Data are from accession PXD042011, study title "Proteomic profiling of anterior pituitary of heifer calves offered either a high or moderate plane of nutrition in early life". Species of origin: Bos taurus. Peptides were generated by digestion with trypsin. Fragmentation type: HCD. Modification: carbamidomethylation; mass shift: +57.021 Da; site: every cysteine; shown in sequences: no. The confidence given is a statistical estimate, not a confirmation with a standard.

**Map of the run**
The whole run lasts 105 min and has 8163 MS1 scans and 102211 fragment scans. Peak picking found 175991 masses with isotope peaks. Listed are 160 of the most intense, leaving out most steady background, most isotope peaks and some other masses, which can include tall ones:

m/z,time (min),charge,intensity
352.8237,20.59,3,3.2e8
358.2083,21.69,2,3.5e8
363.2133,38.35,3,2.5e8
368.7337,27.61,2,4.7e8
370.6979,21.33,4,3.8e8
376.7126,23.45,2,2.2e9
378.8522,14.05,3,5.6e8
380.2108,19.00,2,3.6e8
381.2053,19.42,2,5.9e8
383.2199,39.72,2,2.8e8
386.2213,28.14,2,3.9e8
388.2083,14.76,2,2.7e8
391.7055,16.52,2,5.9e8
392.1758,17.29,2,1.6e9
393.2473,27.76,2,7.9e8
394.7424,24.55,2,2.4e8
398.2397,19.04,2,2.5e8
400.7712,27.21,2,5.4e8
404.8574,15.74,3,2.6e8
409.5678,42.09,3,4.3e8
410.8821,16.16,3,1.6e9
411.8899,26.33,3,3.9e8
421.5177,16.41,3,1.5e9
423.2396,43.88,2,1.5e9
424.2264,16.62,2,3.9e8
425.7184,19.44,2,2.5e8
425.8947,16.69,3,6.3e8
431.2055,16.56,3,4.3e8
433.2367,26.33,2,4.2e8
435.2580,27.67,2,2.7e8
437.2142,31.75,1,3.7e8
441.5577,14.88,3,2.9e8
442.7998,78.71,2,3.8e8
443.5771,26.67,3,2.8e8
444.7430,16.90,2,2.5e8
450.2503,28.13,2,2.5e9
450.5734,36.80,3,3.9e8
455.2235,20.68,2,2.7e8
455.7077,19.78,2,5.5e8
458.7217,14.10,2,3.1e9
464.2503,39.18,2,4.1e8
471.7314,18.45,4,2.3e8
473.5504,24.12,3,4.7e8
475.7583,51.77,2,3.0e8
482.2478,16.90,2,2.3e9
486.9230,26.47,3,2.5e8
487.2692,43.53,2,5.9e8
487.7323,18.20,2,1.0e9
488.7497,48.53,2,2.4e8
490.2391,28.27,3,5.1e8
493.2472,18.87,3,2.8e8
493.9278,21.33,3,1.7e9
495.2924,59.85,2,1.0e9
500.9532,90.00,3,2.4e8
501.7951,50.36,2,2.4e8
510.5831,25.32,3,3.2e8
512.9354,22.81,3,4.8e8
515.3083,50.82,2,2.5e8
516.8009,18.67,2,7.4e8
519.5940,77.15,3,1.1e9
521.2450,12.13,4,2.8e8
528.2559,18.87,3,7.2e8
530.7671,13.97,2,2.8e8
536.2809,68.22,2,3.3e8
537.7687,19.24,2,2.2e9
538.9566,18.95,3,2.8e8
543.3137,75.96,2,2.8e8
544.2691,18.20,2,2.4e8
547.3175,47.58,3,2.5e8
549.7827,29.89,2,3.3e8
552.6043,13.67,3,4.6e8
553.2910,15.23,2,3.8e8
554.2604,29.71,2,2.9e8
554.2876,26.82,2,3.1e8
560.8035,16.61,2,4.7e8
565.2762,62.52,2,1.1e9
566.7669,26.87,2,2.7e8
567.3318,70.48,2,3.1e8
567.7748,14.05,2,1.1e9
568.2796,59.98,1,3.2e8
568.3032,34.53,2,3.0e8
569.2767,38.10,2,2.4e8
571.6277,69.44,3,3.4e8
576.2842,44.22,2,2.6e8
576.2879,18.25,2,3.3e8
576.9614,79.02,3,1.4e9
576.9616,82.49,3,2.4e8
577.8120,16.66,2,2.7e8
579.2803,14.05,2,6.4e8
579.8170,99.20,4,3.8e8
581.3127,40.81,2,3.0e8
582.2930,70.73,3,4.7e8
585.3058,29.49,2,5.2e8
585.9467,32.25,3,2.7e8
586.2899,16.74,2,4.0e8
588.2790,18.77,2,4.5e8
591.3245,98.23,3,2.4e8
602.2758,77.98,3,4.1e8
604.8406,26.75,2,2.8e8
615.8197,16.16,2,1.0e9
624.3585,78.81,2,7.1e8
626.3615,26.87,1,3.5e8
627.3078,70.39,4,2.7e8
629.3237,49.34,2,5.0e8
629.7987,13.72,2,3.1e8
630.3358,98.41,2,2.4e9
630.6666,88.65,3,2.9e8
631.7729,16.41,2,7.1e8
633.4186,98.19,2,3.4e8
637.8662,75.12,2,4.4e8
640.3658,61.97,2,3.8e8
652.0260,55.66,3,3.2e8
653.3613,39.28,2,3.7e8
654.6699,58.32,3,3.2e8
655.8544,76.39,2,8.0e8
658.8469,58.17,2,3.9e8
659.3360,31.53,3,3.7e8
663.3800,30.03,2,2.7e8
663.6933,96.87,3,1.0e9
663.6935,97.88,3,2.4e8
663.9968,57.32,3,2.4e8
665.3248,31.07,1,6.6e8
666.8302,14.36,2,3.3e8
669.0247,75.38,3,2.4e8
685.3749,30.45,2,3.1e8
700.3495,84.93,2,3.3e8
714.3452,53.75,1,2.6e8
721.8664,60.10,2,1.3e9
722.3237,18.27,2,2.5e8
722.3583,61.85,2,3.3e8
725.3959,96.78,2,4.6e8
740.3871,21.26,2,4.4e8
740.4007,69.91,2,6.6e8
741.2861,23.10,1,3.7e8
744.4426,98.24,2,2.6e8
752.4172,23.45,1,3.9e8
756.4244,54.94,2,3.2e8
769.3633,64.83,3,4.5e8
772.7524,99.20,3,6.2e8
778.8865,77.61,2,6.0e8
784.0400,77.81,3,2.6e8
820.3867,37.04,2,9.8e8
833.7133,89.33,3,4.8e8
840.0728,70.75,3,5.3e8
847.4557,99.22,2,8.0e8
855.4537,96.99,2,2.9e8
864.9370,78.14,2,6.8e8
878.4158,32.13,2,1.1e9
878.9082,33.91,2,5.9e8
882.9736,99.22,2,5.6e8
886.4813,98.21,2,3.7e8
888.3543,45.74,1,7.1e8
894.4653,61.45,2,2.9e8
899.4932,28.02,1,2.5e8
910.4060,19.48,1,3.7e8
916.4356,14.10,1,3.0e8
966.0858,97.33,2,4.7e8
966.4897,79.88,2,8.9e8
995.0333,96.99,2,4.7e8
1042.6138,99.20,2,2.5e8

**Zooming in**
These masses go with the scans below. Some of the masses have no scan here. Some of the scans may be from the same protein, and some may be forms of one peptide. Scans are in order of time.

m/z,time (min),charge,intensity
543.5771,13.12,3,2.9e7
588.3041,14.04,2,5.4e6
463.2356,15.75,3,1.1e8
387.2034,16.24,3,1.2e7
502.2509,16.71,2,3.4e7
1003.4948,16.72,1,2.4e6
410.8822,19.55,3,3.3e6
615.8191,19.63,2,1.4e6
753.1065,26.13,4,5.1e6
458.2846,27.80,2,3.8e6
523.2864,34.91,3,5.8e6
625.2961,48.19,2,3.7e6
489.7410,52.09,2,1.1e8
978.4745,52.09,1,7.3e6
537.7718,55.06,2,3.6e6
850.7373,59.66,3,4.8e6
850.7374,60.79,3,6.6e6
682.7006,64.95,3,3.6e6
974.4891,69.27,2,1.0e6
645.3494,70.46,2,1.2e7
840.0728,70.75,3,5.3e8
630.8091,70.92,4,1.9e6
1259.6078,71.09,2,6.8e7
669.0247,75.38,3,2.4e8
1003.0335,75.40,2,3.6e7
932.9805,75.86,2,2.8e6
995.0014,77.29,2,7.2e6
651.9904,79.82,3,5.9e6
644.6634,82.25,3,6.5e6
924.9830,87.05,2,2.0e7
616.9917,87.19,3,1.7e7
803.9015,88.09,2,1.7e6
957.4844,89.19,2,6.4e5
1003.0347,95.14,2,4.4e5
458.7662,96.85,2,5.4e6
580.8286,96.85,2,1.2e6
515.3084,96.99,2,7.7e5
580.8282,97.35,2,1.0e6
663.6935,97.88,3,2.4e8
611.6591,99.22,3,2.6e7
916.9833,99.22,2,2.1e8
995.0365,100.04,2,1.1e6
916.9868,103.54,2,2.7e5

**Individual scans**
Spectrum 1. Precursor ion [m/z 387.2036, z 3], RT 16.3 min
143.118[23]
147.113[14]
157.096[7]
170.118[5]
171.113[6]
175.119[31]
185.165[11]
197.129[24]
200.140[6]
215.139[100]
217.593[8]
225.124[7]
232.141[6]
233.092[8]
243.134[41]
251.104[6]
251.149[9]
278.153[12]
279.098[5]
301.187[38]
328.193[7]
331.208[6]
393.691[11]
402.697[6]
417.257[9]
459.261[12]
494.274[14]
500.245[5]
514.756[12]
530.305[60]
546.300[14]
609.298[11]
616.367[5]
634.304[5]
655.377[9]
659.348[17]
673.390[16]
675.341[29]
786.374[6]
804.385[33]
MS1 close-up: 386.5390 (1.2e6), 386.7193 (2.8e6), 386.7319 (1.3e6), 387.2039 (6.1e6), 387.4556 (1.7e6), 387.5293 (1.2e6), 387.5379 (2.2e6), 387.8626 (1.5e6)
Likeliest peptide: IEIEEENKR (99%)
Ion assignments:
y1: 175.12
y3: 417.26
y4: 546.30
y5: 675.34
y6: 804.39
y6^2+: 402.70
b2: 243.13
y6-H2O: 786.37
y6-H2O^2+: 393.69
y8-H2O^2+: 514.76
b2-H2O: 225.12
a2: 215.14

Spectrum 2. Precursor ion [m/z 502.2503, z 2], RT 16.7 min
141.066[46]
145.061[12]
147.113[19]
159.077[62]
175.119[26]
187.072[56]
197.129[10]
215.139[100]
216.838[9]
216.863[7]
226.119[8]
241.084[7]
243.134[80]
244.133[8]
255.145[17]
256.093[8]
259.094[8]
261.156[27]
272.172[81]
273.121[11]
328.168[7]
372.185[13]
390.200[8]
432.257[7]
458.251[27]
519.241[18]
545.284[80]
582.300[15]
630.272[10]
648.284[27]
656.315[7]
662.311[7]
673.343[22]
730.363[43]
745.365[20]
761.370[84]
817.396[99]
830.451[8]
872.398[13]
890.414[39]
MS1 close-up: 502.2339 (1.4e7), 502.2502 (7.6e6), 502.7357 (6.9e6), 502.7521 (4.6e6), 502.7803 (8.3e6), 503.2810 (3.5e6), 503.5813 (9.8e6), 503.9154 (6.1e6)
Compared with scan 1, the neutral mass is about 156.10 Da lighter. Recurring here: scan 1's b2. Moved by the same mass: that scan's y3 to 261.16 (y2 here), y4 to 390.20 (y3 here), y5 to 519.24 (y4 here), y6 to 648.28 (y5 here).
Likeliest peptide: IEIEEENK (99%)
Ion assignments:
y1: 147.11
y2: 261.16
y3: 390.20
y4: 519.24
y5: 648.28
y6: 761.37
y7: 890.41
b2: 243.13
y3-H2O: 372.19
y5-H2O: 630.27
y7-H2O: 872.40
a2: 215.14

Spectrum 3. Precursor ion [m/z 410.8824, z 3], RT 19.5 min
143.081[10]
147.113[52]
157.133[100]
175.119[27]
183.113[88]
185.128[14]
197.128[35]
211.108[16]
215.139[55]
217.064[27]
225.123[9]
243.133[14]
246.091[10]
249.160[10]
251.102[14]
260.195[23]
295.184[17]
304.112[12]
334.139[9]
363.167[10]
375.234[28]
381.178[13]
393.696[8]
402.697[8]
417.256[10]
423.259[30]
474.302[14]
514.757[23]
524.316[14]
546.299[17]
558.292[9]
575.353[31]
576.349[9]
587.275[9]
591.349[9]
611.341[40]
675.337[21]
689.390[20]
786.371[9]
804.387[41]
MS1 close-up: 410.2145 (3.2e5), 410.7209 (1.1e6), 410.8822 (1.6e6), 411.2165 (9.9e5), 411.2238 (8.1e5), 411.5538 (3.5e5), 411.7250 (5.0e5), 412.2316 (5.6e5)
Against scan 1, the neutral mass is about 71.04 Da heavier. Shared peaks include scan 1's y1, y3, y4, y5, y6 and y6^2+.
Likeliest peptide: AIEIEEENKR (99%)
Ion assignments:
y1: 175.12
y3: 417.26
y4: 546.30
y5: 675.34
y6: 804.39
y6^2+: 402.70
b2: 185.13
y6-H2O: 786.37
y8-H2O^2+: 514.76
a2: 157.13

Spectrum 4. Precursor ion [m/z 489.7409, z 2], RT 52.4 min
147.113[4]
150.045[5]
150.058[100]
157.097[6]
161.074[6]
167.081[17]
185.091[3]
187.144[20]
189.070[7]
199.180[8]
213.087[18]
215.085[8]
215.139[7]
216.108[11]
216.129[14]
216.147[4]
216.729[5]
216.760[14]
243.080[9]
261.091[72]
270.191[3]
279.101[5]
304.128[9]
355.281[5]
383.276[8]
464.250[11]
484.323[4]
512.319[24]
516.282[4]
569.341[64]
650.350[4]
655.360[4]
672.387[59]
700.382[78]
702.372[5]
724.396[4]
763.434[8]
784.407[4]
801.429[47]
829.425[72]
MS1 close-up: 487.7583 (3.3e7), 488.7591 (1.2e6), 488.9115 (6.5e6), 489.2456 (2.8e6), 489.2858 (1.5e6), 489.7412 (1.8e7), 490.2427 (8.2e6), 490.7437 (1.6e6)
Likeliest peptide: RLLEGMEM (99%)
Ion assignments:
y1: 150.06
y2: 279.10
b2: 270.19
b3: 383.28
b4: 512.32
b5: 569.34
b6: 700.38
b7: 829.43
y2-H2O: 261.09
a3: 355.28
a4: 484.32
a6: 672.39
a7: 801.43
int(GM-CO): 161.07
int(GM): 189.07

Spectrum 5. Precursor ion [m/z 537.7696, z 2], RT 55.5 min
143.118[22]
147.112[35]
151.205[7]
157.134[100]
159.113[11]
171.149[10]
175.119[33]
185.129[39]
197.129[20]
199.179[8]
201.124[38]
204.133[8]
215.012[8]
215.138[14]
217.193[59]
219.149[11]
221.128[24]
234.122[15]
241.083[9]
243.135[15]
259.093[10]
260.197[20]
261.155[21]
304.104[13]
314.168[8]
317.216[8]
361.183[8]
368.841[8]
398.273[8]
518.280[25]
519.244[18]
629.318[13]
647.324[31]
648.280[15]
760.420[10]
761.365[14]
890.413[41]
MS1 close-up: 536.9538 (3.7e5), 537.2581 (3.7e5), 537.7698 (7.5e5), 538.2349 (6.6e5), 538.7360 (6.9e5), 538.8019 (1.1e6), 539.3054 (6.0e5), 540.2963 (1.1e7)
Relative to scan 2, the neutral mass is about 71.04 Da heavier. Shared peaks include that scan's y1, y2, y4, y5, y6 and y7. Shifted by that mass: scan 2's b2 to 314.17 (b3 here).
Likeliest peptide: AIEIEEENK (99%)
Ion assignments:
y1: 147.11
y2: 261.16
y4: 519.24
y5: 648.28
y6: 761.37
y7: 890.41
b2: 185.13
b3: 314.17
a2: 157.13

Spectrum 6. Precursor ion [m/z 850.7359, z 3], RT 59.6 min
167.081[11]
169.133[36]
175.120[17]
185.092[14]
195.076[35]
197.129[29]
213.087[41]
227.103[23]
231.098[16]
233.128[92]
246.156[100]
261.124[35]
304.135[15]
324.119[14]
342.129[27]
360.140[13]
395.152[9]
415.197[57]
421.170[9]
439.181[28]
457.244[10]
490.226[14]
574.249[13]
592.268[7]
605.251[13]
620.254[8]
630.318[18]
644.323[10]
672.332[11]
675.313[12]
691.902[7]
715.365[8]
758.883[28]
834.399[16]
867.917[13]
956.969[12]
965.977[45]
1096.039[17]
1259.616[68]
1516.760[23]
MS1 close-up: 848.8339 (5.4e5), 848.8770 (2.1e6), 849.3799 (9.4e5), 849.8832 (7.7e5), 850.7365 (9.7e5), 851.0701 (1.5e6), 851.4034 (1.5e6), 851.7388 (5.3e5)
Likeliest peptide: ETEPYPVW(diox)SGLPSLQTKDEDAR (90%)
Ion assignments:
y1: 175.12
y2: 246.16
y4: 490.23
y5: 605.25
y7: 834.40
y11: 1259.62
y11^2+: 630.32
y13^2+: 715.37
y14: 1516.76
y14^2+: 758.88
y15^2+: 867.92
y17^2+: 965.98
y19^2+: 1096.04
b2: 231.10
b3: 360.14
b5: 620.25
y17-H2O^2+: 956.97
b2-H2O: 213.09
b3-H2O: 342.13
b4-H2O: 439.18
int(PS-H2O): 167.08
int(PV-CO): 169.13
int(PS): 185.09
int(PV): 197.13
int(EP): 227.10
int(PY-CO): 233.13
int(PY): 261.12
int(PVW(diox)): 415.20
int(PYPV): 457.24
int(PVW(diox)SGL): 672.33
int(PYPVW(diox)): 675.31

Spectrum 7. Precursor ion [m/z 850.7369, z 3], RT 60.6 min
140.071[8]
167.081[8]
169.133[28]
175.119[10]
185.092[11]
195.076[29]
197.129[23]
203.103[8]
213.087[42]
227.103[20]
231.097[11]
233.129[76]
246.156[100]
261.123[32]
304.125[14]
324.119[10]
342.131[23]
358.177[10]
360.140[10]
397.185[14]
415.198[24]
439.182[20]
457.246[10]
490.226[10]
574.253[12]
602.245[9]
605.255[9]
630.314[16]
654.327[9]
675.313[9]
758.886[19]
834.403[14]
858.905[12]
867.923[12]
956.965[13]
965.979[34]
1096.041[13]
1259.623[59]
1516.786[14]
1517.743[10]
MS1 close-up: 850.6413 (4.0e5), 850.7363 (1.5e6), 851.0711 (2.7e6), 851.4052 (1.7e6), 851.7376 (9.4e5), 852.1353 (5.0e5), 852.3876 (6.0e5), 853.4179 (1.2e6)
The same precursor as scan 6. The peaks in common include scan 6's y5, y7, y11, y11^2+, y14^2+, y15^2+, y17^2+ and y19^2+.
Likeliest peptide: ETEPYPVW(diox)SGLPSLQTKDEDAR (90%)
Ion assignments:
y1: 175.12
y2: 246.16
y4: 490.23
y5: 605.26
y7: 834.40
y11: 1259.62
y11^2+: 630.31
y14^2+: 758.89
y15^2+: 867.92
y17^2+: 965.98
y19^2+: 1096.04
b2: 231.10
b3: 360.14
y6-H2O^2+: 358.18
y15-H2O^2+: 858.91
y17-H2O^2+: 956.97
b2-H2O: 213.09
b3-H2O: 342.13
b4-H2O: 439.18
b5-H2O: 602.25
a2: 203.10
int(PS-H2O): 167.08
int(PV-CO): 169.13
int(PS): 185.09
int(PV): 197.13
int(EP): 227.10
int(PY-CO): 233.13
int(PY): 261.12
int(PVW(diox)): 415.20
int(PYPV): 457.25
int(PYPVW(diox)): 675.31

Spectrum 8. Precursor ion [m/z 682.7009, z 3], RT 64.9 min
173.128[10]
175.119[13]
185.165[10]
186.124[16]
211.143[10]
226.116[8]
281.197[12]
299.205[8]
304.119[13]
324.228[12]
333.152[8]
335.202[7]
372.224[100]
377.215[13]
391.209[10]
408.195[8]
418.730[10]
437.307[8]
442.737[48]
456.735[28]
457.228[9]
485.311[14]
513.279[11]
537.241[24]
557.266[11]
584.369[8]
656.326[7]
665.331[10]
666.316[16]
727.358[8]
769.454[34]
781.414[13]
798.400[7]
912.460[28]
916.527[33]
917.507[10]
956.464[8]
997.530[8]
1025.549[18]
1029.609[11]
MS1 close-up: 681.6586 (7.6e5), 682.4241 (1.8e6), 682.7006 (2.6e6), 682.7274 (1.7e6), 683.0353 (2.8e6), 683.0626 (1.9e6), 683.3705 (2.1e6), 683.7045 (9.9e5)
Likeliest peptide: no reliable match

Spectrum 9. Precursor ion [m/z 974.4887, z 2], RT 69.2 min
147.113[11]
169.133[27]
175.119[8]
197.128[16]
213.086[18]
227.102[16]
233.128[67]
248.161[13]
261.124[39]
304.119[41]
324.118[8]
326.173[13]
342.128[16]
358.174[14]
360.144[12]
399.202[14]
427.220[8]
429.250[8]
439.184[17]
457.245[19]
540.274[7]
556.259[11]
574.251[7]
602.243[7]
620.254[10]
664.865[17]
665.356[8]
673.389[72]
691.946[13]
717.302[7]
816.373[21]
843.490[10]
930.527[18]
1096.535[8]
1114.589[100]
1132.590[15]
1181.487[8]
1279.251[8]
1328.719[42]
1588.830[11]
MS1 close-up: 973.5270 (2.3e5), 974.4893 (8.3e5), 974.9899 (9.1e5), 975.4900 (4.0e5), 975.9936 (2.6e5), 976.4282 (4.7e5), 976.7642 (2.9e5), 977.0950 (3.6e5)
Relative to scan 6, this peptide measures about 602.22 Da lighter. Recurring here: scan 6's b3 and b5. Moved by the same mass, divided by the ion's charge: scan 6's y17^2+ to 664.87 (y12^2+ here).
Likeliest peptide: ETEPYPVW(ox)SGLPSLQTK (90%)
Ion assignments:
y1: 147.11
y2: 248.16
y6: 673.39
y8: 843.49
y9: 930.53
y10: 1132.59
y12: 1328.72
y12^2+: 664.87
y14: 1588.83
b3: 360.14
b5: 620.25
b6: 717.30
b7: 816.37
y9-NH3^2+: 457.25
y10-H2O: 1114.59
b2-H2O: 213.09
b3-H2O: 342.13
b4-H2O: 439.18
b5-H2O: 602.24
int(PV-CO): 169.13
int(PV): 197.13
int(EP): 227.10
int(PY-CO): 233.13
int(PY): 261.12
int(PYP): 358.17
int(PVW(ox)): 399.20

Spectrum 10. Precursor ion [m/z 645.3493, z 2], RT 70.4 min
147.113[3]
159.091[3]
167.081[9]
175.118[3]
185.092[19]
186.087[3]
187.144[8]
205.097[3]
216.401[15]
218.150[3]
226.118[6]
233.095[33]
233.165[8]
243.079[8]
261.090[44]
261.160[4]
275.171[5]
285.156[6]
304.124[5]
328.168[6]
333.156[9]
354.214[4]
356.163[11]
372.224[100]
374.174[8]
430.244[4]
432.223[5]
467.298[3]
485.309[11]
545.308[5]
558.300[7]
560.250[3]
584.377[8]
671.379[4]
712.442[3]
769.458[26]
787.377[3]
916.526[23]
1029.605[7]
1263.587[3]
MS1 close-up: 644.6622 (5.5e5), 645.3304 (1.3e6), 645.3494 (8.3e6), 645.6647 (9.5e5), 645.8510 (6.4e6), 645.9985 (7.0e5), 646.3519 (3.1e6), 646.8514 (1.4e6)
Likeliest peptide: EMIFGQVIPGAK (99%)
Ion assignments:
y1: 147.11
y2: 218.15
y3: 275.17
y4: 372.22
y5: 485.31
y6: 584.38
y7: 712.44
y8: 769.46
y9: 916.53
y10: 1029.61
b2: 261.09
b3: 374.17
y4-H2O: 354.21
b2-H2O: 243.08
b3-H2O: 356.16
b5-H2O: 560.25
b7-H2O: 787.38
a2: 233.10
int(GQ): 186.09
int(FG): 205.10
int(PGA): 226.12
int(IF-CO): 233.17
int(IF): 261.16
int(GQV): 285.16
int(FGQ): 333.16
int(FGQV): 432.22

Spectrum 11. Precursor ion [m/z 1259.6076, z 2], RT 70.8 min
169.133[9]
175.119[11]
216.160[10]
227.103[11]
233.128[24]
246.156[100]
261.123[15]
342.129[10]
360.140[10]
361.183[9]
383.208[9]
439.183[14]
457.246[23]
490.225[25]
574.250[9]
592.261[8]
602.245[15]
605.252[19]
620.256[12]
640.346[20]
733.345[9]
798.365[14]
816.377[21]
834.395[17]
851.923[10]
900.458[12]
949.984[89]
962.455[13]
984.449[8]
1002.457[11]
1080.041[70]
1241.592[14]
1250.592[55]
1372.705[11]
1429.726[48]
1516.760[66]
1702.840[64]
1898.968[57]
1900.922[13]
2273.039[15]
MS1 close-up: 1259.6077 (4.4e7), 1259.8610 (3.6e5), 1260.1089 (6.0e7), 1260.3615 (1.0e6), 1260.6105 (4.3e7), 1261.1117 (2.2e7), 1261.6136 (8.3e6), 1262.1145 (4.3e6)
Compared with scan 6, the neutral mass is about 31.99 Da lighter. Recurring here: that scan's b3, b5, y1, y2, y4, y5, y7 and y14. Shifted by that mass, divided by the ion's charge: that scan's y15^2+ to 851.92, y17^2+ to 949.98, y19^2+ to 1080.04.
Likeliest peptide: ETEPYPVWSGLPSLQTKDEDAR (99%)
Ion assignments:
y1: 175.12
y2: 246.16
y3: 361.18
y4: 490.23
y5: 605.25
y6: 733.35
y7: 834.40
y8: 962.46
y12: 1372.71
y13: 1429.73
y14: 1516.76
y15: 1702.84
y15^2+: 851.92
y17: 1898.97
y17^2+: 949.98
y19^2+: 1080.04
b3: 360.14
b5: 620.26
b7: 816.38
b8: 1002.46
b3-H2O: 342.13
b4-H2O: 439.18
b5-H2O: 602.25
b7-H2O: 798.37
b8-H2O: 984.45
b11-H2O: 1241.59
a5: 592.26
precursor-H2O^2+: 1250.59
int(EP): 227.10
int(PY-CO): 233.13
int(PY): 261.12
int(PVW): 383.21
int(PYPV): 457.25
int(PVWSGL): 640.35

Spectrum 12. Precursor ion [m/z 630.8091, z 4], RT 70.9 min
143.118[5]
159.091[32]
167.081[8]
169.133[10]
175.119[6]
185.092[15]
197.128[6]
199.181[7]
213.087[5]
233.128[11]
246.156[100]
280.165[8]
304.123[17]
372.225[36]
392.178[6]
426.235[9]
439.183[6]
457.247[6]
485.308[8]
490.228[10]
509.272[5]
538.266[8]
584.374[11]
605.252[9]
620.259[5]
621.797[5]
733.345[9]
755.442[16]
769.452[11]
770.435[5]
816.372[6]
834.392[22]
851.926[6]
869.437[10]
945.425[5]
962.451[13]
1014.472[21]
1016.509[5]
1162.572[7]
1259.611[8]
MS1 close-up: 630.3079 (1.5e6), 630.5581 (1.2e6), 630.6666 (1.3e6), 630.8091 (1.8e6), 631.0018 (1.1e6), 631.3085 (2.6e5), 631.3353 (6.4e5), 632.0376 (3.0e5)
Likeliest peptide: ETEPYPVWSGLPSLQTKDEDAR with an M+2 precursor (99%)
Ion assignments:
y1: 175.12
y2: 246.16
y4: 490.23
y5: 605.25
y6: 733.35
y7: 834.39
y8: 962.45
y9^2+: 538.27
y10: 1162.57
y15^2+: 851.93
b5: 620.26
b7: 816.37
b11: 1259.61
y8-NH3: 945.43
y11-NH3^2+: 621.80
b2-H2O: 213.09
b4-H2O: 439.18
int(PS-H2O): 167.08
int(PV-CO): 169.13
int(PS): 185.09
int(PV): 197.13
int(PSLQ): 426.24
int(PYPV): 457.25
imm(W): 159.09

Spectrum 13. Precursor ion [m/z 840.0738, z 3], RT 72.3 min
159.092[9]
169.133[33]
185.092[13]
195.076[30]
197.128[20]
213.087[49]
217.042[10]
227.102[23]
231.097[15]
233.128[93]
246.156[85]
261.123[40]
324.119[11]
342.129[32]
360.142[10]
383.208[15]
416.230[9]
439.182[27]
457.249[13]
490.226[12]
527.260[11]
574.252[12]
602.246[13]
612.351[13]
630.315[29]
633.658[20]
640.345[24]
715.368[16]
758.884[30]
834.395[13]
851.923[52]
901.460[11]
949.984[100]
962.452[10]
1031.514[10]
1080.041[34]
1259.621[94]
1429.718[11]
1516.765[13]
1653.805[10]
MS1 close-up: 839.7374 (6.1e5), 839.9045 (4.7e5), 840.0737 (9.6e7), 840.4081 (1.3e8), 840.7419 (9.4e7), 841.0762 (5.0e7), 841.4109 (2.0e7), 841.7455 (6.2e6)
The same neutral mass as scan 11, in a different charge state, but 2 min later. Shared peaks include scan 11's y4, y7, y8, y13, y14, y15^2+, y17^2+ and y19^2+.
Likeliest peptide: ETEPYPVWSGLPSLQTKDEDAR (99%)
Ion assignments:
y2: 246.16
y4: 490.23
y7: 834.40
y8: 962.45
y11: 1259.62
y11^2+: 630.32
y13: 1429.72
y13^2+: 715.37
y14: 1516.77
y14^2+: 758.88
y15^2+: 851.92
y16^2+: 901.46
y17^2+: 949.98
y18^2+: 1031.51
y19^2+: 1080.04
b2: 231.10
b3: 360.14
b2-H2O: 213.09
b3-H2O: 342.13
b4-H2O: 439.18
b5-H2O: 602.25
int(PV-CO): 169.13
int(PS): 185.09
int(PV): 197.13
int(EP): 227.10
int(PY-CO): 233.13
int(PY): 261.12
int(PVW): 383.21
int(PVWSG): 527.26
int(PVWSGL): 640.35
imm(W): 159.09

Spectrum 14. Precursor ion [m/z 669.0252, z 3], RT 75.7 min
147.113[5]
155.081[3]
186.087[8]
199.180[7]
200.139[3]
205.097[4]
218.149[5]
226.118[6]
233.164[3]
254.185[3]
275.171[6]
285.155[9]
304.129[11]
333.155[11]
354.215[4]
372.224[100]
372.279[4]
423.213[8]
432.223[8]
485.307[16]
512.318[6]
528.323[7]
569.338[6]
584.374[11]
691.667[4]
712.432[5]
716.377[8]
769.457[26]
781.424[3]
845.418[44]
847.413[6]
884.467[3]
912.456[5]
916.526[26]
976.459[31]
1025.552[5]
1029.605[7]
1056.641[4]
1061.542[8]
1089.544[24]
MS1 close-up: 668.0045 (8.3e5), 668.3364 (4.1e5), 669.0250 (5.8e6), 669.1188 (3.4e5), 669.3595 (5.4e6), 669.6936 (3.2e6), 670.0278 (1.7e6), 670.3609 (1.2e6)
Against scan 10, the neutral mass is about 715.37 Da heavier. The peaks in common include scan 10's y3, y4, y5, y6, y7, y8, y9 and y10. Moved by the same mass: scan 10's b2 to 976.46 (b8 here), b3 to 1089.54 (b9 here).
Likeliest peptide: RLLEGM(ox)EMIFGQVIPGAK (99%)
Ion assignments:
y1: 147.11
y2: 218.15
y3: 275.17
y4: 372.22
y5: 485.31
y6: 584.37
y7: 712.43
y8: 769.46
y9: 916.53
y10: 1029.61
b4: 512.32
b5: 569.34
b6: 716.38
b7: 845.42
b7^2+: 423.21
b8: 976.46
b9: 1089.54
y2-H2O: 200.14
y4-H2O: 354.22
b7-CH4SO: 781.42
b8-CH4SO: 912.46
a9: 1061.54
int(PG): 155.08
int(GQ): 186.09
int(FG): 205.10
int(PGA): 226.12
int(GQV): 285.16
int(FGQ): 333.16
int(FGQV): 432.22

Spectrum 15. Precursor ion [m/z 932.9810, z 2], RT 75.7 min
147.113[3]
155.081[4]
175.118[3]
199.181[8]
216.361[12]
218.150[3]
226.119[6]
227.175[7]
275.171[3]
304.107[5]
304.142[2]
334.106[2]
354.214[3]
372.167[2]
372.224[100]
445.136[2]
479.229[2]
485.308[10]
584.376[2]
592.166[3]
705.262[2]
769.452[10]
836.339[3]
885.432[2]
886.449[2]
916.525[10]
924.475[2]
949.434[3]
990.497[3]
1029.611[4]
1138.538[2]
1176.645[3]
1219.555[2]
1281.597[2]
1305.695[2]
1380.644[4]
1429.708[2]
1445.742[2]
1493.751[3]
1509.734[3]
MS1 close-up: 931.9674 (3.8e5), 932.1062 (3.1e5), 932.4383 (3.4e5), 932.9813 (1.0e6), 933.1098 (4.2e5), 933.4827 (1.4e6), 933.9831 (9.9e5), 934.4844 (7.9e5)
Compared with scan 14, the neutral mass is about 140.11 Da lighter. Recurring here: scan 14's y2, y3, y4, y5, y6, y8, y9 and y10. Shifted by that mass: that scan's b9 to 949.43 (b8 here).
Likeliest peptide: LLEGM(ox)EM(ox)IFGQVIPGAK (99%)
Ion assignments:
y1: 147.11
y2: 218.15
y3: 275.17
y4: 372.22
y5: 485.31
y6: 584.38
y8: 769.45
y9: 916.53
y10: 1029.61
y11: 1176.65
y12: 1305.70
y14: 1509.73
b2: 227.18
b8: 949.43
b11: 1281.60
b12: 1380.64
b13: 1493.75
y4-H2O: 354.21
y14-CH4SO: 1445.74
a2: 199.18
precursor-NH3^2+: 924.48
int(PG): 155.08
int(PGA): 226.12
int(EGM(ox)): 334.11

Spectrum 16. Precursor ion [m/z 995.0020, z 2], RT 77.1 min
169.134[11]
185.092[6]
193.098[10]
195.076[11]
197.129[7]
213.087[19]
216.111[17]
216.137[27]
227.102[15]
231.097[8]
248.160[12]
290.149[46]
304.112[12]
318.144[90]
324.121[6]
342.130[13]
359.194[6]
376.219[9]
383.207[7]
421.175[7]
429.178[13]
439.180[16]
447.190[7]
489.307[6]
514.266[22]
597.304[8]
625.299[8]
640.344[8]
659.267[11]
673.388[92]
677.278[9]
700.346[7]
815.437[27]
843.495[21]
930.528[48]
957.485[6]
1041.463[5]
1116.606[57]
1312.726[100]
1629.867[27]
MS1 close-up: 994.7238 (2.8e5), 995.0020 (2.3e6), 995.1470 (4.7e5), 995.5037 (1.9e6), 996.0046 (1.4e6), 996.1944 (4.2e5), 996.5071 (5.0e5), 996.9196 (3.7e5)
Likeliest peptide: unassigned

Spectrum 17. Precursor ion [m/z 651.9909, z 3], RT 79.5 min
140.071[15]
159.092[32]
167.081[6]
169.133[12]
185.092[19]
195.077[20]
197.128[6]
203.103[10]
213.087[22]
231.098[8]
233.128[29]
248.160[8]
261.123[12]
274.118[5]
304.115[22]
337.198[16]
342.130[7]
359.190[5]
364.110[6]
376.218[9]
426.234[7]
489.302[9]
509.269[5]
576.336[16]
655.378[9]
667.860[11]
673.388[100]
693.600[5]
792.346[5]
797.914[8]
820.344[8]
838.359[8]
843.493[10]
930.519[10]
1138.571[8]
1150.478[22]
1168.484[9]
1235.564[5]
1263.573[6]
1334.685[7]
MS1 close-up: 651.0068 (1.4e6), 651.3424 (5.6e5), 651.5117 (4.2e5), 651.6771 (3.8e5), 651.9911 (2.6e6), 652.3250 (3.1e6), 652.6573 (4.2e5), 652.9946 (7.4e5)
Likeliest peptide: unidentified

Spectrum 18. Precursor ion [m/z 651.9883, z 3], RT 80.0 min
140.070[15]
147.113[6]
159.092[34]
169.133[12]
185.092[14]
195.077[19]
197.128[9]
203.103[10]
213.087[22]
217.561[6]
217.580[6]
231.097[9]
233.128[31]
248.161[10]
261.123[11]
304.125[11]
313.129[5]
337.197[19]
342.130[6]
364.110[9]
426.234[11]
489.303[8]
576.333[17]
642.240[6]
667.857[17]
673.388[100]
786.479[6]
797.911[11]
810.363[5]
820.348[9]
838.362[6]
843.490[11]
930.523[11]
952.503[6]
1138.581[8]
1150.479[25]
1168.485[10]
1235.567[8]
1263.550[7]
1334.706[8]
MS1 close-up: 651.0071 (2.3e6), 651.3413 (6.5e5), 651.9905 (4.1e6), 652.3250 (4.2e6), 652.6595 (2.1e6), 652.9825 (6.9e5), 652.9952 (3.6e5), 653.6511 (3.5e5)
Likeliest peptide: no confident match

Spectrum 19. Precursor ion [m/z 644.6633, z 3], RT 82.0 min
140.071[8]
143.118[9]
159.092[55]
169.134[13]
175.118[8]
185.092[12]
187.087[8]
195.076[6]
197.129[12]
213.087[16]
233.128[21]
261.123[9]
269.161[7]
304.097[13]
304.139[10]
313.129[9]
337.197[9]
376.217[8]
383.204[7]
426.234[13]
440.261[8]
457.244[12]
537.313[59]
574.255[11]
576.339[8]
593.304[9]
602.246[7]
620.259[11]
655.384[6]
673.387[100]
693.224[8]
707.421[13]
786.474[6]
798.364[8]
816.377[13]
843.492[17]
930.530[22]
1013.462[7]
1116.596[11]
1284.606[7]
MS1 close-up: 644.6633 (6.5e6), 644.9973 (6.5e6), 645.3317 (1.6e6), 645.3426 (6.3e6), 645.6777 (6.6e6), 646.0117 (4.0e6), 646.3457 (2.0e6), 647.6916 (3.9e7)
Against scan 9, the neutral mass is about 15.99 Da lighter. Shared peaks include scan 9's b5, b7, y6, y8 and y9. Moved by the same mass: that scan's y10 to 1116.60.
Likeliest peptide: ETEPYPVWSGLPSLQTK (99%)
Ion assignments:
y3: 376.22
y5: 576.34
y6: 673.39
y6^2+: 337.20
y7: 786.47
y8: 843.49
y9: 930.53
y10: 1116.60
b5: 620.26
b7: 816.38
y6-H2O: 655.38
y9-NH3^2+: 457.24
b2-H2O: 213.09
b5-H2O: 602.25
b7-H2O: 798.36
int(PV-CO): 169.13
int(PS): 185.09
int(PV): 197.13
int(PY-CO): 233.13
int(PY): 261.12
int(PVW): 383.20
int(PSLQ): 426.23
imm(W): 159.09
Apparently also in the isolation window: DNHLLGTFDLTGIPPAPR, charge 3, m/z 645.34; its peaks: y1 175.12, y4 440.26, y5 537.31, b5 593.30, y7 707.42, b9 1013.46

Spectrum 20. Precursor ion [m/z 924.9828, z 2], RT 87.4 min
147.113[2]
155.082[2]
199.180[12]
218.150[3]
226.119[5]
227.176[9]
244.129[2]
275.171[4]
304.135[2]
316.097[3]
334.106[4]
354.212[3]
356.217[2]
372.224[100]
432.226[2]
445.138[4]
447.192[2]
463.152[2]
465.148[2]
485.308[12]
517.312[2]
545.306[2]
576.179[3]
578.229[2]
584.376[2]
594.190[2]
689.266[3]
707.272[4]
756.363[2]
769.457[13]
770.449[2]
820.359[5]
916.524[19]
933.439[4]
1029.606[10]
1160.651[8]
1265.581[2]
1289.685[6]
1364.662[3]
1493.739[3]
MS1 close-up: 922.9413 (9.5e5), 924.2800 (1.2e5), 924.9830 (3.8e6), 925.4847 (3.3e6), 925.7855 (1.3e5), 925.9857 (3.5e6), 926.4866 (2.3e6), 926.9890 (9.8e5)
Compared with scan 15, this peptide measures about 16.00 Da lighter. Recurring here: that scan's y2, y3, y4, y5, y6, y8, y9 and y10. Moved by the same mass: scan 15's b8 to 933.44, b11 to 1265.58, b12 to 1364.66, y11 to 1160.65, y12 to 1289.69.
Likeliest peptide: LLEGM(ox)EMIFGQVIPGAK (99%)
Ion assignments:
y1: 147.11
y2: 218.15
y3: 275.17
y4: 372.22
y5: 485.31
y6: 584.38
y8: 769.46
y9: 916.52
y10: 1029.61
y11: 1160.65
y12: 1289.69
y14: 1493.74
b2: 227.18
b3: 356.22
b7: 820.36
b8: 933.44
b11: 1265.58
b12: 1364.66
y4-H2O: 354.21
b7-CH4SO: 756.36
a2: 199.18
int(PG): 155.08
int(PGA): 226.12
int(EGM(ox)-H2O): 316.10
int(EGM(ox)): 334.11
int(FGQV): 432.23
int(LEGM(ox)): 447.19
int(EGM(ox)E): 463.15
int(GM(ox)EM): 465.15

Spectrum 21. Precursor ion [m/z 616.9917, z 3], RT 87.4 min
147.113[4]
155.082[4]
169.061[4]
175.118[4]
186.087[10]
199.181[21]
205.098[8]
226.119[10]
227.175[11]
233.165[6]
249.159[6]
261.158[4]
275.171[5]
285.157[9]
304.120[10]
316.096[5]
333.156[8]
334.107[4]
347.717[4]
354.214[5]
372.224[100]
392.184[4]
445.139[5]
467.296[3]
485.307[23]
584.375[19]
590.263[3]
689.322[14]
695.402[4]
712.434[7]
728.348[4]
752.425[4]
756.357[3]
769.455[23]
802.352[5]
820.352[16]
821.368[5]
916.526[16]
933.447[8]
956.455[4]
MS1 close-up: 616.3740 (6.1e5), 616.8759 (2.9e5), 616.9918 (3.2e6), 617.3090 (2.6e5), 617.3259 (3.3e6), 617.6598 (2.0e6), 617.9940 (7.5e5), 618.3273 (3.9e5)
The same neutral mass as scan 20, in a different charge state and at about the same time. The peaks in common include that scan's b8, y1, y3, y4, y5, y6, y8 and y9.
Likeliest peptide: LLEGM(ox)EMIFGQVIPGAK (90%); LLEGMEM(ox)IFGQVIPGAK (5%)
Ion assignments for the leading candidate:
y1: 147.11
y3: 275.17
y4: 372.22
y5: 485.31
y6: 584.38
y7: 712.43
y8: 769.46
y9: 916.53
b2: 227.18
b6: 689.32
b7: 820.35
b8: 933.45
y4-H2O: 354.21
y7-NH3: 695.40
y8-NH3: 752.43
b7-CH4SO: 756.36
b7-H2O: 802.35
a2: 199.18
int(PG): 155.08
int(GQ): 186.09
int(FG): 205.10
int(PGA): 226.12
int(IF-CO): 233.17
int(IF): 261.16
int(GQV): 285.16
int(EGM(ox)-H2O): 316.10
int(FGQ): 333.16
int(EGM(ox)): 334.11

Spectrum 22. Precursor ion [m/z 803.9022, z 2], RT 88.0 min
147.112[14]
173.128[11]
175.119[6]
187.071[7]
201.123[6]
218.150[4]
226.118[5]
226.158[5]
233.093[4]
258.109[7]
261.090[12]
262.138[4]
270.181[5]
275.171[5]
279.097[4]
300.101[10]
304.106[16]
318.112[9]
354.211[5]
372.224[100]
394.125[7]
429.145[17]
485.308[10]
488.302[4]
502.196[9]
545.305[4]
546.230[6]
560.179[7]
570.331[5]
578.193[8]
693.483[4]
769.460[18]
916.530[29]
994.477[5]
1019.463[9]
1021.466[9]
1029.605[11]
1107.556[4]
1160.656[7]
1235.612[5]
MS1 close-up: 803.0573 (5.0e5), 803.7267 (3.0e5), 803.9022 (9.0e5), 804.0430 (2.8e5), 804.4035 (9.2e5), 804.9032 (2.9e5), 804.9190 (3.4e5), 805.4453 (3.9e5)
Compared with scan 10, the neutral mass is about 317.11 Da heavier. Recurring here: scan 10's y1, y2, y3, y4, y5, y8, y9 and y10. Shifted by that mass: that scan's b2 to 578.19 (b5 here).
Likeliest peptide: EGMEMIFGQVIPGAK (99%)
Ion assignments:
y1: 147.11
y2: 218.15
y3: 275.17
y4: 372.22
y5: 485.31
y8: 769.46
y9: 916.53
y10: 1029.61
y11: 1160.66
b2: 187.07
b3: 318.11
b5: 578.19
y2-NH3: 201.12
y4-H2O: 354.21
b3-H2O: 300.10
b4-H2O: 429.15
b5-H2O: 560.18
int(PGA): 226.12
int(ME): 261.09

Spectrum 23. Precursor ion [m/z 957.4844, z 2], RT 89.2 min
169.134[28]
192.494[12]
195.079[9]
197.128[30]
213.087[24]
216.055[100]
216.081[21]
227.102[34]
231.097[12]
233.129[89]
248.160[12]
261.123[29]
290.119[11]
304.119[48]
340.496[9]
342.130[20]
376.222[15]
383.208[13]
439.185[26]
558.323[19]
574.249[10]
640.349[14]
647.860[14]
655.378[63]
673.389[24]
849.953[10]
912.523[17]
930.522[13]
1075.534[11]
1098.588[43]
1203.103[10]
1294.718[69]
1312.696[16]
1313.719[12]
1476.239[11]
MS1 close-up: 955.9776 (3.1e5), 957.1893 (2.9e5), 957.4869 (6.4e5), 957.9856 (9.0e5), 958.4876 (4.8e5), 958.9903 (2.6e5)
Likeliest peptide: unidentified

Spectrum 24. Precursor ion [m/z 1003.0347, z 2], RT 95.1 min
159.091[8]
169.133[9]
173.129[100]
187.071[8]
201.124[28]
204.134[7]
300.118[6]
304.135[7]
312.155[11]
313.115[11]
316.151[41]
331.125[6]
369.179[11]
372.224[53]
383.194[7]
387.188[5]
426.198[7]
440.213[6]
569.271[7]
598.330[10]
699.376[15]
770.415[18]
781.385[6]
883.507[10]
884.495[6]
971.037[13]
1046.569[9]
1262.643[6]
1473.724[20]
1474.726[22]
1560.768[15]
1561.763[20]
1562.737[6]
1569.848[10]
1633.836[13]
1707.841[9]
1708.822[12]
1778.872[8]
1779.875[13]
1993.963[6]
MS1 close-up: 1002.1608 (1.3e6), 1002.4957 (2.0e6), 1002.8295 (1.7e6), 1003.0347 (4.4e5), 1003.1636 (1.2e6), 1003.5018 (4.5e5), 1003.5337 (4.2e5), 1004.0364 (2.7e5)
Likeliest peptide: RLLEGMEM(ox)IFGQVIPGAK (45%); RLLEGM(ox)EMIFGQVIPGAK (15%)
Ion assignments for the leading candidate:
y4: 372.22
b14: 1633.84
y2-NH3: 201.12
b14-CH4SO: 1569.85
precursor-CH4SO^2+: 971.04

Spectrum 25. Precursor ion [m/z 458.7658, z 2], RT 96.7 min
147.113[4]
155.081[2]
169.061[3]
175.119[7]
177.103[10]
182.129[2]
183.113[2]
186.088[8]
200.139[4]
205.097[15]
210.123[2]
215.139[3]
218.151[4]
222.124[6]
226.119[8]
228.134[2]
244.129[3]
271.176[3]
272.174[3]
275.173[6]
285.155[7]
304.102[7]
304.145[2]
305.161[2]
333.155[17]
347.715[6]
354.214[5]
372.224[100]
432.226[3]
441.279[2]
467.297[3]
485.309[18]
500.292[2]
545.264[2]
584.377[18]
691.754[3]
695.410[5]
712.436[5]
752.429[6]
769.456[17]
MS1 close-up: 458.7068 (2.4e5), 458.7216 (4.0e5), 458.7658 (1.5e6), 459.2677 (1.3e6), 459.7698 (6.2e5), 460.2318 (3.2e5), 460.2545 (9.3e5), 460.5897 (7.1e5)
Relative to scan 10, the neutral mass is about 373.17 Da lighter. The peaks in common include scan 10's y1, y2, y3, y4, y5, y6, y7 and y8.
Likeliest peptide: FGQVIPGAK (99%)
Ion assignments:
y1: 147.11
y2: 218.15
y3: 275.17
y4: 372.22
y5: 485.31
y6: 584.38
y7: 712.44
y8: 769.46
b2: 205.10
b3: 333.16
b4: 432.23
y2-H2O: 200.14
y4-H2O: 354.21
y7-NH3: 695.41
y8-NH3: 752.43
a2: 177.10
a3: 305.16
int(PG): 155.08
int(GQ): 186.09
int(PGA): 226.12
int(QV): 228.13
int(GQV): 285.16

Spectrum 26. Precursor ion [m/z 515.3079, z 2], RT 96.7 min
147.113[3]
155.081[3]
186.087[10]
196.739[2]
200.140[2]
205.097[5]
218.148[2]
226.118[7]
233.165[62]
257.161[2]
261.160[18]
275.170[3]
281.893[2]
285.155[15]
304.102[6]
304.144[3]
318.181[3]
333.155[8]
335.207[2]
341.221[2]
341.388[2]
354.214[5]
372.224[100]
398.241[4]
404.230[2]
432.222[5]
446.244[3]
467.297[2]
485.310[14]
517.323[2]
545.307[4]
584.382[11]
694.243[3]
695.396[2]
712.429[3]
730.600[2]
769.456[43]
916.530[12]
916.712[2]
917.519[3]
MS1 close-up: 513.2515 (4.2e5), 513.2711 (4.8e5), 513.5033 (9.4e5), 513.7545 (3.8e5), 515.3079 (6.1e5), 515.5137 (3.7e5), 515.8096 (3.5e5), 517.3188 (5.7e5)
Against scan 25, this peptide measures about 113.08 Da heavier. Shared peaks include that scan's y1, y2, y3, y4, y5, y6, y7 and y8. Moved by the same mass: that scan's b2 to 318.18 (b3 here), b3 to 446.24 (b4 here), b4 to 545.31 (b5 here).
Likeliest peptide: IFGQVIPGAK (99%)
Ion assignments:
y1: 147.11
y2: 218.15
y3: 275.17
y4: 372.22
y5: 485.31
y6: 584.38
y7: 712.43
y8: 769.46
y9: 916.53
b2: 261.16
b3: 318.18
b4: 446.24
b5: 545.31
y2-H2O: 200.14
y3-H2O: 257.16
y4-H2O: 354.21
y7-NH3: 695.40
a2: 233.17
int(PG): 155.08
int(GQ): 186.09
int(FG): 205.10
int(PGA): 226.12
int(GQV): 285.16
int(FGQ): 333.16
int(QVI): 341.22
int(GQVI): 398.24
int(FGQV): 432.22

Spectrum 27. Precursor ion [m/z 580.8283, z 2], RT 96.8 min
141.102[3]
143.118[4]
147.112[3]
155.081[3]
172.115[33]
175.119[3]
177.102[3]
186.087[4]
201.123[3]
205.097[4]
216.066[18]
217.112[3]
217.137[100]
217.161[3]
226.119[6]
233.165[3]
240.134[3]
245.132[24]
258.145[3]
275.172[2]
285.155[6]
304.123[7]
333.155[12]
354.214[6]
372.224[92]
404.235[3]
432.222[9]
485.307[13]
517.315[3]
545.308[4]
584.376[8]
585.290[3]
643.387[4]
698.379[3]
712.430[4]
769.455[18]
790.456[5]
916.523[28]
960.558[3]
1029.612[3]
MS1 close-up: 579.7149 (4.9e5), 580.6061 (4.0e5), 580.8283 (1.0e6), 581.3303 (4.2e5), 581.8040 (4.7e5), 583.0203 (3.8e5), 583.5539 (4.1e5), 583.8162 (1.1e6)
Relative to scan 10, the neutral mass is about 129.04 Da lighter. Recurring here: scan 10's y3, y4, y5, y6, y7, y8, y9 and y10. Shifted by that mass: scan 10's b3 to 245.13 (b2 here).
Likeliest peptide: MIFGQVIPGAK (99%)
Ion assignments:
y1: 147.11
y3: 275.17
y4: 372.22
y5: 485.31
y6: 584.38
y7: 712.43
y8: 769.46
y9: 916.52
y10: 1029.61
b2: 245.13
y2-NH3: 201.12
y3-NH3: 258.15
y4-H2O: 354.21
a2: 217.14
int(PG): 155.08
int(FG-CO): 177.10
int(GQ): 186.09
int(FG): 205.10
int(PGA): 226.12
int(GQV): 285.16
int(FGQ): 333.16
int(FGQV): 432.22

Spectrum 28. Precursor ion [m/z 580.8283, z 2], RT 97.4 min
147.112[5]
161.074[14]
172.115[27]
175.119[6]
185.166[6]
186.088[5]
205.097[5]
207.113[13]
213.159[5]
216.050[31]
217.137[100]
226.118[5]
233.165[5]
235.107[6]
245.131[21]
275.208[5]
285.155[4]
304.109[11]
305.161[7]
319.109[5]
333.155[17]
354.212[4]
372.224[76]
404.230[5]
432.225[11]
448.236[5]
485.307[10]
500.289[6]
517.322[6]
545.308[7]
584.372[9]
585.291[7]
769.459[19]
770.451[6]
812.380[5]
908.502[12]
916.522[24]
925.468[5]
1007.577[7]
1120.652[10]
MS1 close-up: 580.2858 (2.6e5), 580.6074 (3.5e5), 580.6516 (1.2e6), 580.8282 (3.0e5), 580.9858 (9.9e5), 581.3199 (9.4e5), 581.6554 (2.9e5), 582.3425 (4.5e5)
The same precursor as scan 27. Recurring here: scan 27's b2, y1, y4, y5, y6, y8 and y9.
Likeliest peptide: MIFGQVIPGAK (99%)
Ion assignments:
y1: 147.11
y4: 372.22
y5: 485.31
y6: 584.37
y8: 769.46
y9: 916.52
b2: 245.13
y4-H2O: 354.21
a2: 217.14
int(VI-CO): 185.17
int(GQ): 186.09
int(FG): 205.10
int(VI): 213.16
int(PGA): 226.12
int(GQV): 285.16
int(FGQ): 333.16
int(FGQV): 432.23

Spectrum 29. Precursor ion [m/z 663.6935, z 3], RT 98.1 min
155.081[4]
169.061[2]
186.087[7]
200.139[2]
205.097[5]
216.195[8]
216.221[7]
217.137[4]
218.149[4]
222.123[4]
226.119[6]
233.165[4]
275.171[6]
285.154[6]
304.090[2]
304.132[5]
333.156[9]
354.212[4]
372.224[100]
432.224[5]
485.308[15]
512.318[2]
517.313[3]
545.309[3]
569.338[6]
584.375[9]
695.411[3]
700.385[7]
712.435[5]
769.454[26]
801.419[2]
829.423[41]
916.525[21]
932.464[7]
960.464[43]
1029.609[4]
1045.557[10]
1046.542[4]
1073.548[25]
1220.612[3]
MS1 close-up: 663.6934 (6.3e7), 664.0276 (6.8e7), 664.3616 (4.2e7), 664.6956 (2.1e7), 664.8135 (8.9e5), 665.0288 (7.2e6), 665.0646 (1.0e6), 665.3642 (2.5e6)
Relative to scan 14, this peptide measures about 16.00 Da lighter. Recurring here: that scan's y3, y4, y5, y6, y7, y8, y9 and y10. Shifted by that mass: scan 14's b6 to 700.39, b7 to 829.42, b8 to 960.46, b9 to 1073.55.
Likeliest peptide: RLLEGMEMIFGQVIPGAK (99%)
Ion assignments:
y2: 218.15
y3: 275.17
y4: 372.22
y5: 485.31
y6: 584.38
y7: 712.44
y8: 769.45
y9: 916.53
y10: 1029.61
b4: 512.32
b5: 569.34
b6: 700.39
b7: 829.42
b8: 960.46
b9: 1073.55
b10: 1220.61
y2-H2O: 200.14
y4-H2O: 354.21
y7-NH3: 695.41
a8: 932.46
a9: 1045.56
int(PG): 155.08
int(GQ): 186.09
int(FG): 205.10
int(PGA): 226.12
int(GQV): 285.15
int(FGQ): 333.16
int(FGQV): 432.22

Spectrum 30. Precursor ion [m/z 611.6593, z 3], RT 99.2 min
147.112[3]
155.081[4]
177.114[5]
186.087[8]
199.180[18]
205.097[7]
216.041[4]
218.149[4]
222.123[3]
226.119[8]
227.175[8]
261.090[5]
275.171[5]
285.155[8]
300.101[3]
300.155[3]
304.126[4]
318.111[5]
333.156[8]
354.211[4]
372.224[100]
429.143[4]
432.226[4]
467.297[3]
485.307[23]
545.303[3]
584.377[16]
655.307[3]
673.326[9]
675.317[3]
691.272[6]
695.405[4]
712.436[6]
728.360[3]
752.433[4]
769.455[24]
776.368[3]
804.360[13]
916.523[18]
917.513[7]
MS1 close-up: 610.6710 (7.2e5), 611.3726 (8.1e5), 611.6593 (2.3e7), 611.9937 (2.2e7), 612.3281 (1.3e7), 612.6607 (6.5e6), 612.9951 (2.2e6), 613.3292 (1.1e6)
Against scan 20, this peptide measures about 15.99 Da lighter. Recurring here: scan 20's y1, y2, y3, y4, y5, y6, y8 and y9. Shifted by that mass: scan 20's b7 to 804.36.
Likeliest peptide: LLEGMEMIFGQVIPGAK (99%)
Ion assignments:
y1: 147.11
y2: 218.15
y3: 275.17
y4: 372.22
y5: 485.31
y6: 584.38
y7: 712.44
y8: 769.46
y9: 916.52
b2: 227.18
b6: 673.33
b7: 804.36
y4-H2O: 354.21
y7-NH3: 695.41
y8-NH3: 752.43
b6-H2O: 655.31
a2: 199.18
a7: 776.37
int(PG): 155.08
int(GQ): 186.09
int(FG): 205.10
int(PGA): 226.12
int(ME): 261.09
int(GQV): 285.16
int(EGM-H2O): 300.10
int(LEG): 300.16
int(EGM): 318.11
int(FGQ): 333.16
int(FGQV): 432.23

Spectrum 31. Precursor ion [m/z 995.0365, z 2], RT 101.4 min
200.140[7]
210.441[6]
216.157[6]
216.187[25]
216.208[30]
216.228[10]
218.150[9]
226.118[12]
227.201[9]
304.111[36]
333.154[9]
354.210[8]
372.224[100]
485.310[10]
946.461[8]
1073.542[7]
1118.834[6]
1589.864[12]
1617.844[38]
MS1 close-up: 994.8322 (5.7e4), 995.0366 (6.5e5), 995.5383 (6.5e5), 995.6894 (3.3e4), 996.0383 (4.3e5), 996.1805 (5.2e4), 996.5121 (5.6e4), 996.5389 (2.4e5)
The same neutral mass as scan 29, in a different charge state, but 3 min later. The peaks in common include that scan's b9, y2, y4 and y5.
Likeliest peptide: RLLEGMEMIFGQVIPGAK (60%)
Ion assignments:
y2: 218.15
y4: 372.22
y5: 485.31
b9: 1073.54
b14: 1617.84
y2-H2O: 200.14
a14: 1589.86
int(PGA): 226.12
int(FGQ): 333.15

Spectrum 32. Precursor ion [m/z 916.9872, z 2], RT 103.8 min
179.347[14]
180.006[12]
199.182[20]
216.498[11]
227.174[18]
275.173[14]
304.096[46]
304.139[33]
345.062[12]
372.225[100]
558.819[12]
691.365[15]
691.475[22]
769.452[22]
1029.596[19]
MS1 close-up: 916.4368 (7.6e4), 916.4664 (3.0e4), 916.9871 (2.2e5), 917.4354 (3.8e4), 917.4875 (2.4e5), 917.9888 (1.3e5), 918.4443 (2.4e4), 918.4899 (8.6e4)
The same neutral mass as scan 30, at another charge, but 5 min later. Shared peaks include that scan's b2, y3, y4 and y8.
Likeliest peptide: LLEGMEMIFGQVIPGAK (90%)
Ion assignments:
y3: 275.17
y4: 372.23
y8: 769.45
y10: 1029.60
b2: 227.17
a2: 199.18

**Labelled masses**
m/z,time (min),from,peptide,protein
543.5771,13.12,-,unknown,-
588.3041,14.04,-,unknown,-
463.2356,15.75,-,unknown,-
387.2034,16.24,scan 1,IEIEEENKR,PRL
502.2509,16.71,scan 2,IEIEEENK,PRL
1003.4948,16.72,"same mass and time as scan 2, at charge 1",IEIEEENK,PRL
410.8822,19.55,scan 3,AIEIEEENKR,PRL
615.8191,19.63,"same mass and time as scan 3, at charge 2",AIEIEEENKR,PRL
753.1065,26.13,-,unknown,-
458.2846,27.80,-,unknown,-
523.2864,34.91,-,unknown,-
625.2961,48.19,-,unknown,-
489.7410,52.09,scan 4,RLLEGMEM,PRL
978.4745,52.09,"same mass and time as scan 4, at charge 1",RLLEGMEM,PRL
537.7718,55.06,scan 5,AIEIEEENK,PRL
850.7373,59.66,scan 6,ETEPYPVW(diox)SGLPSLQTKDEDAR,PRL
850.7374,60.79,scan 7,ETEPYPVW(diox)SGLPSLQTKDEDAR,PRL
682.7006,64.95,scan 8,unknown,-
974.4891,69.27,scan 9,ETEPYPVW(ox)SGLPSLQTK,PRL
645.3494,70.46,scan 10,EMIFGQVIPGAK,PRL
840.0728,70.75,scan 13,ETEPYPVWSGLPSLQTKDEDAR,PRL
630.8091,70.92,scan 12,ETEPYPVWSGLPSLQTKDEDAR with an M+2 precursor,PRL
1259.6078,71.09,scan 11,ETEPYPVWSGLPSLQTKDEDAR,PRL
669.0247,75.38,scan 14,RLLEGM(ox)EMIFGQVIPGAK,PRL
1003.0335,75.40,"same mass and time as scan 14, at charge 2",RLLEGM(ox)EMIFGQVIPGAK,PRL
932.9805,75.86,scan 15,LLEGM(ox)EM(ox)IFGQVIPGAK,PRL
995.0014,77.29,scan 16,unknown,-
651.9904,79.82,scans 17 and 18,unknown,-
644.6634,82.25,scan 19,ETEPYPVWSGLPSLQTK,PRL
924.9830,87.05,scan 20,LLEGM(ox)EMIFGQVIPGAK,PRL
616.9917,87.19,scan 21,LLEGM(ox)EMIFGQVIPGAK (site uncertain),PRL
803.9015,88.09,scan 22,EGMEMIFGQVIPGAK,PRL
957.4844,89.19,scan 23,unknown,-
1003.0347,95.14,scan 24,RLLEGMEM(ox)IFGQVIPGAK (only a guess),"PRL, if the peptide is right"
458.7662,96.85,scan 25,FGQVIPGAK,PRL
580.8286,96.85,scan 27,MIFGQVIPGAK,PRL
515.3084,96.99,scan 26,IFGQVIPGAK,PRL
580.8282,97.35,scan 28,MIFGQVIPGAK,PRL
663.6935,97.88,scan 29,RLLEGMEMIFGQVIPGAK,PRL
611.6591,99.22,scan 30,LLEGMEMIFGQVIPGAK,PRL
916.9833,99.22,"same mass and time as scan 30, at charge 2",LLEGMEMIFGQVIPGAK,PRL
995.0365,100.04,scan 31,RLLEGMEMIFGQVIPGAK (uncertain),"PRL, if the peptide is right"
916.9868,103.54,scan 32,LLEGMEMIFGQVIPGAK,PRL

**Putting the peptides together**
- Scans 1, 2, 3, 4, 5, 6, 7, 9, 10, 11, 12, 13, 14, 15, 19, 20, 21, 22, 25, 26, 27, 28, 29, 30 and 32: 14 peptides of Prolactin (PRL, P01239). These scans cover residues 146-194 of its 229 residues. Scans 24 and 31 may belong here too.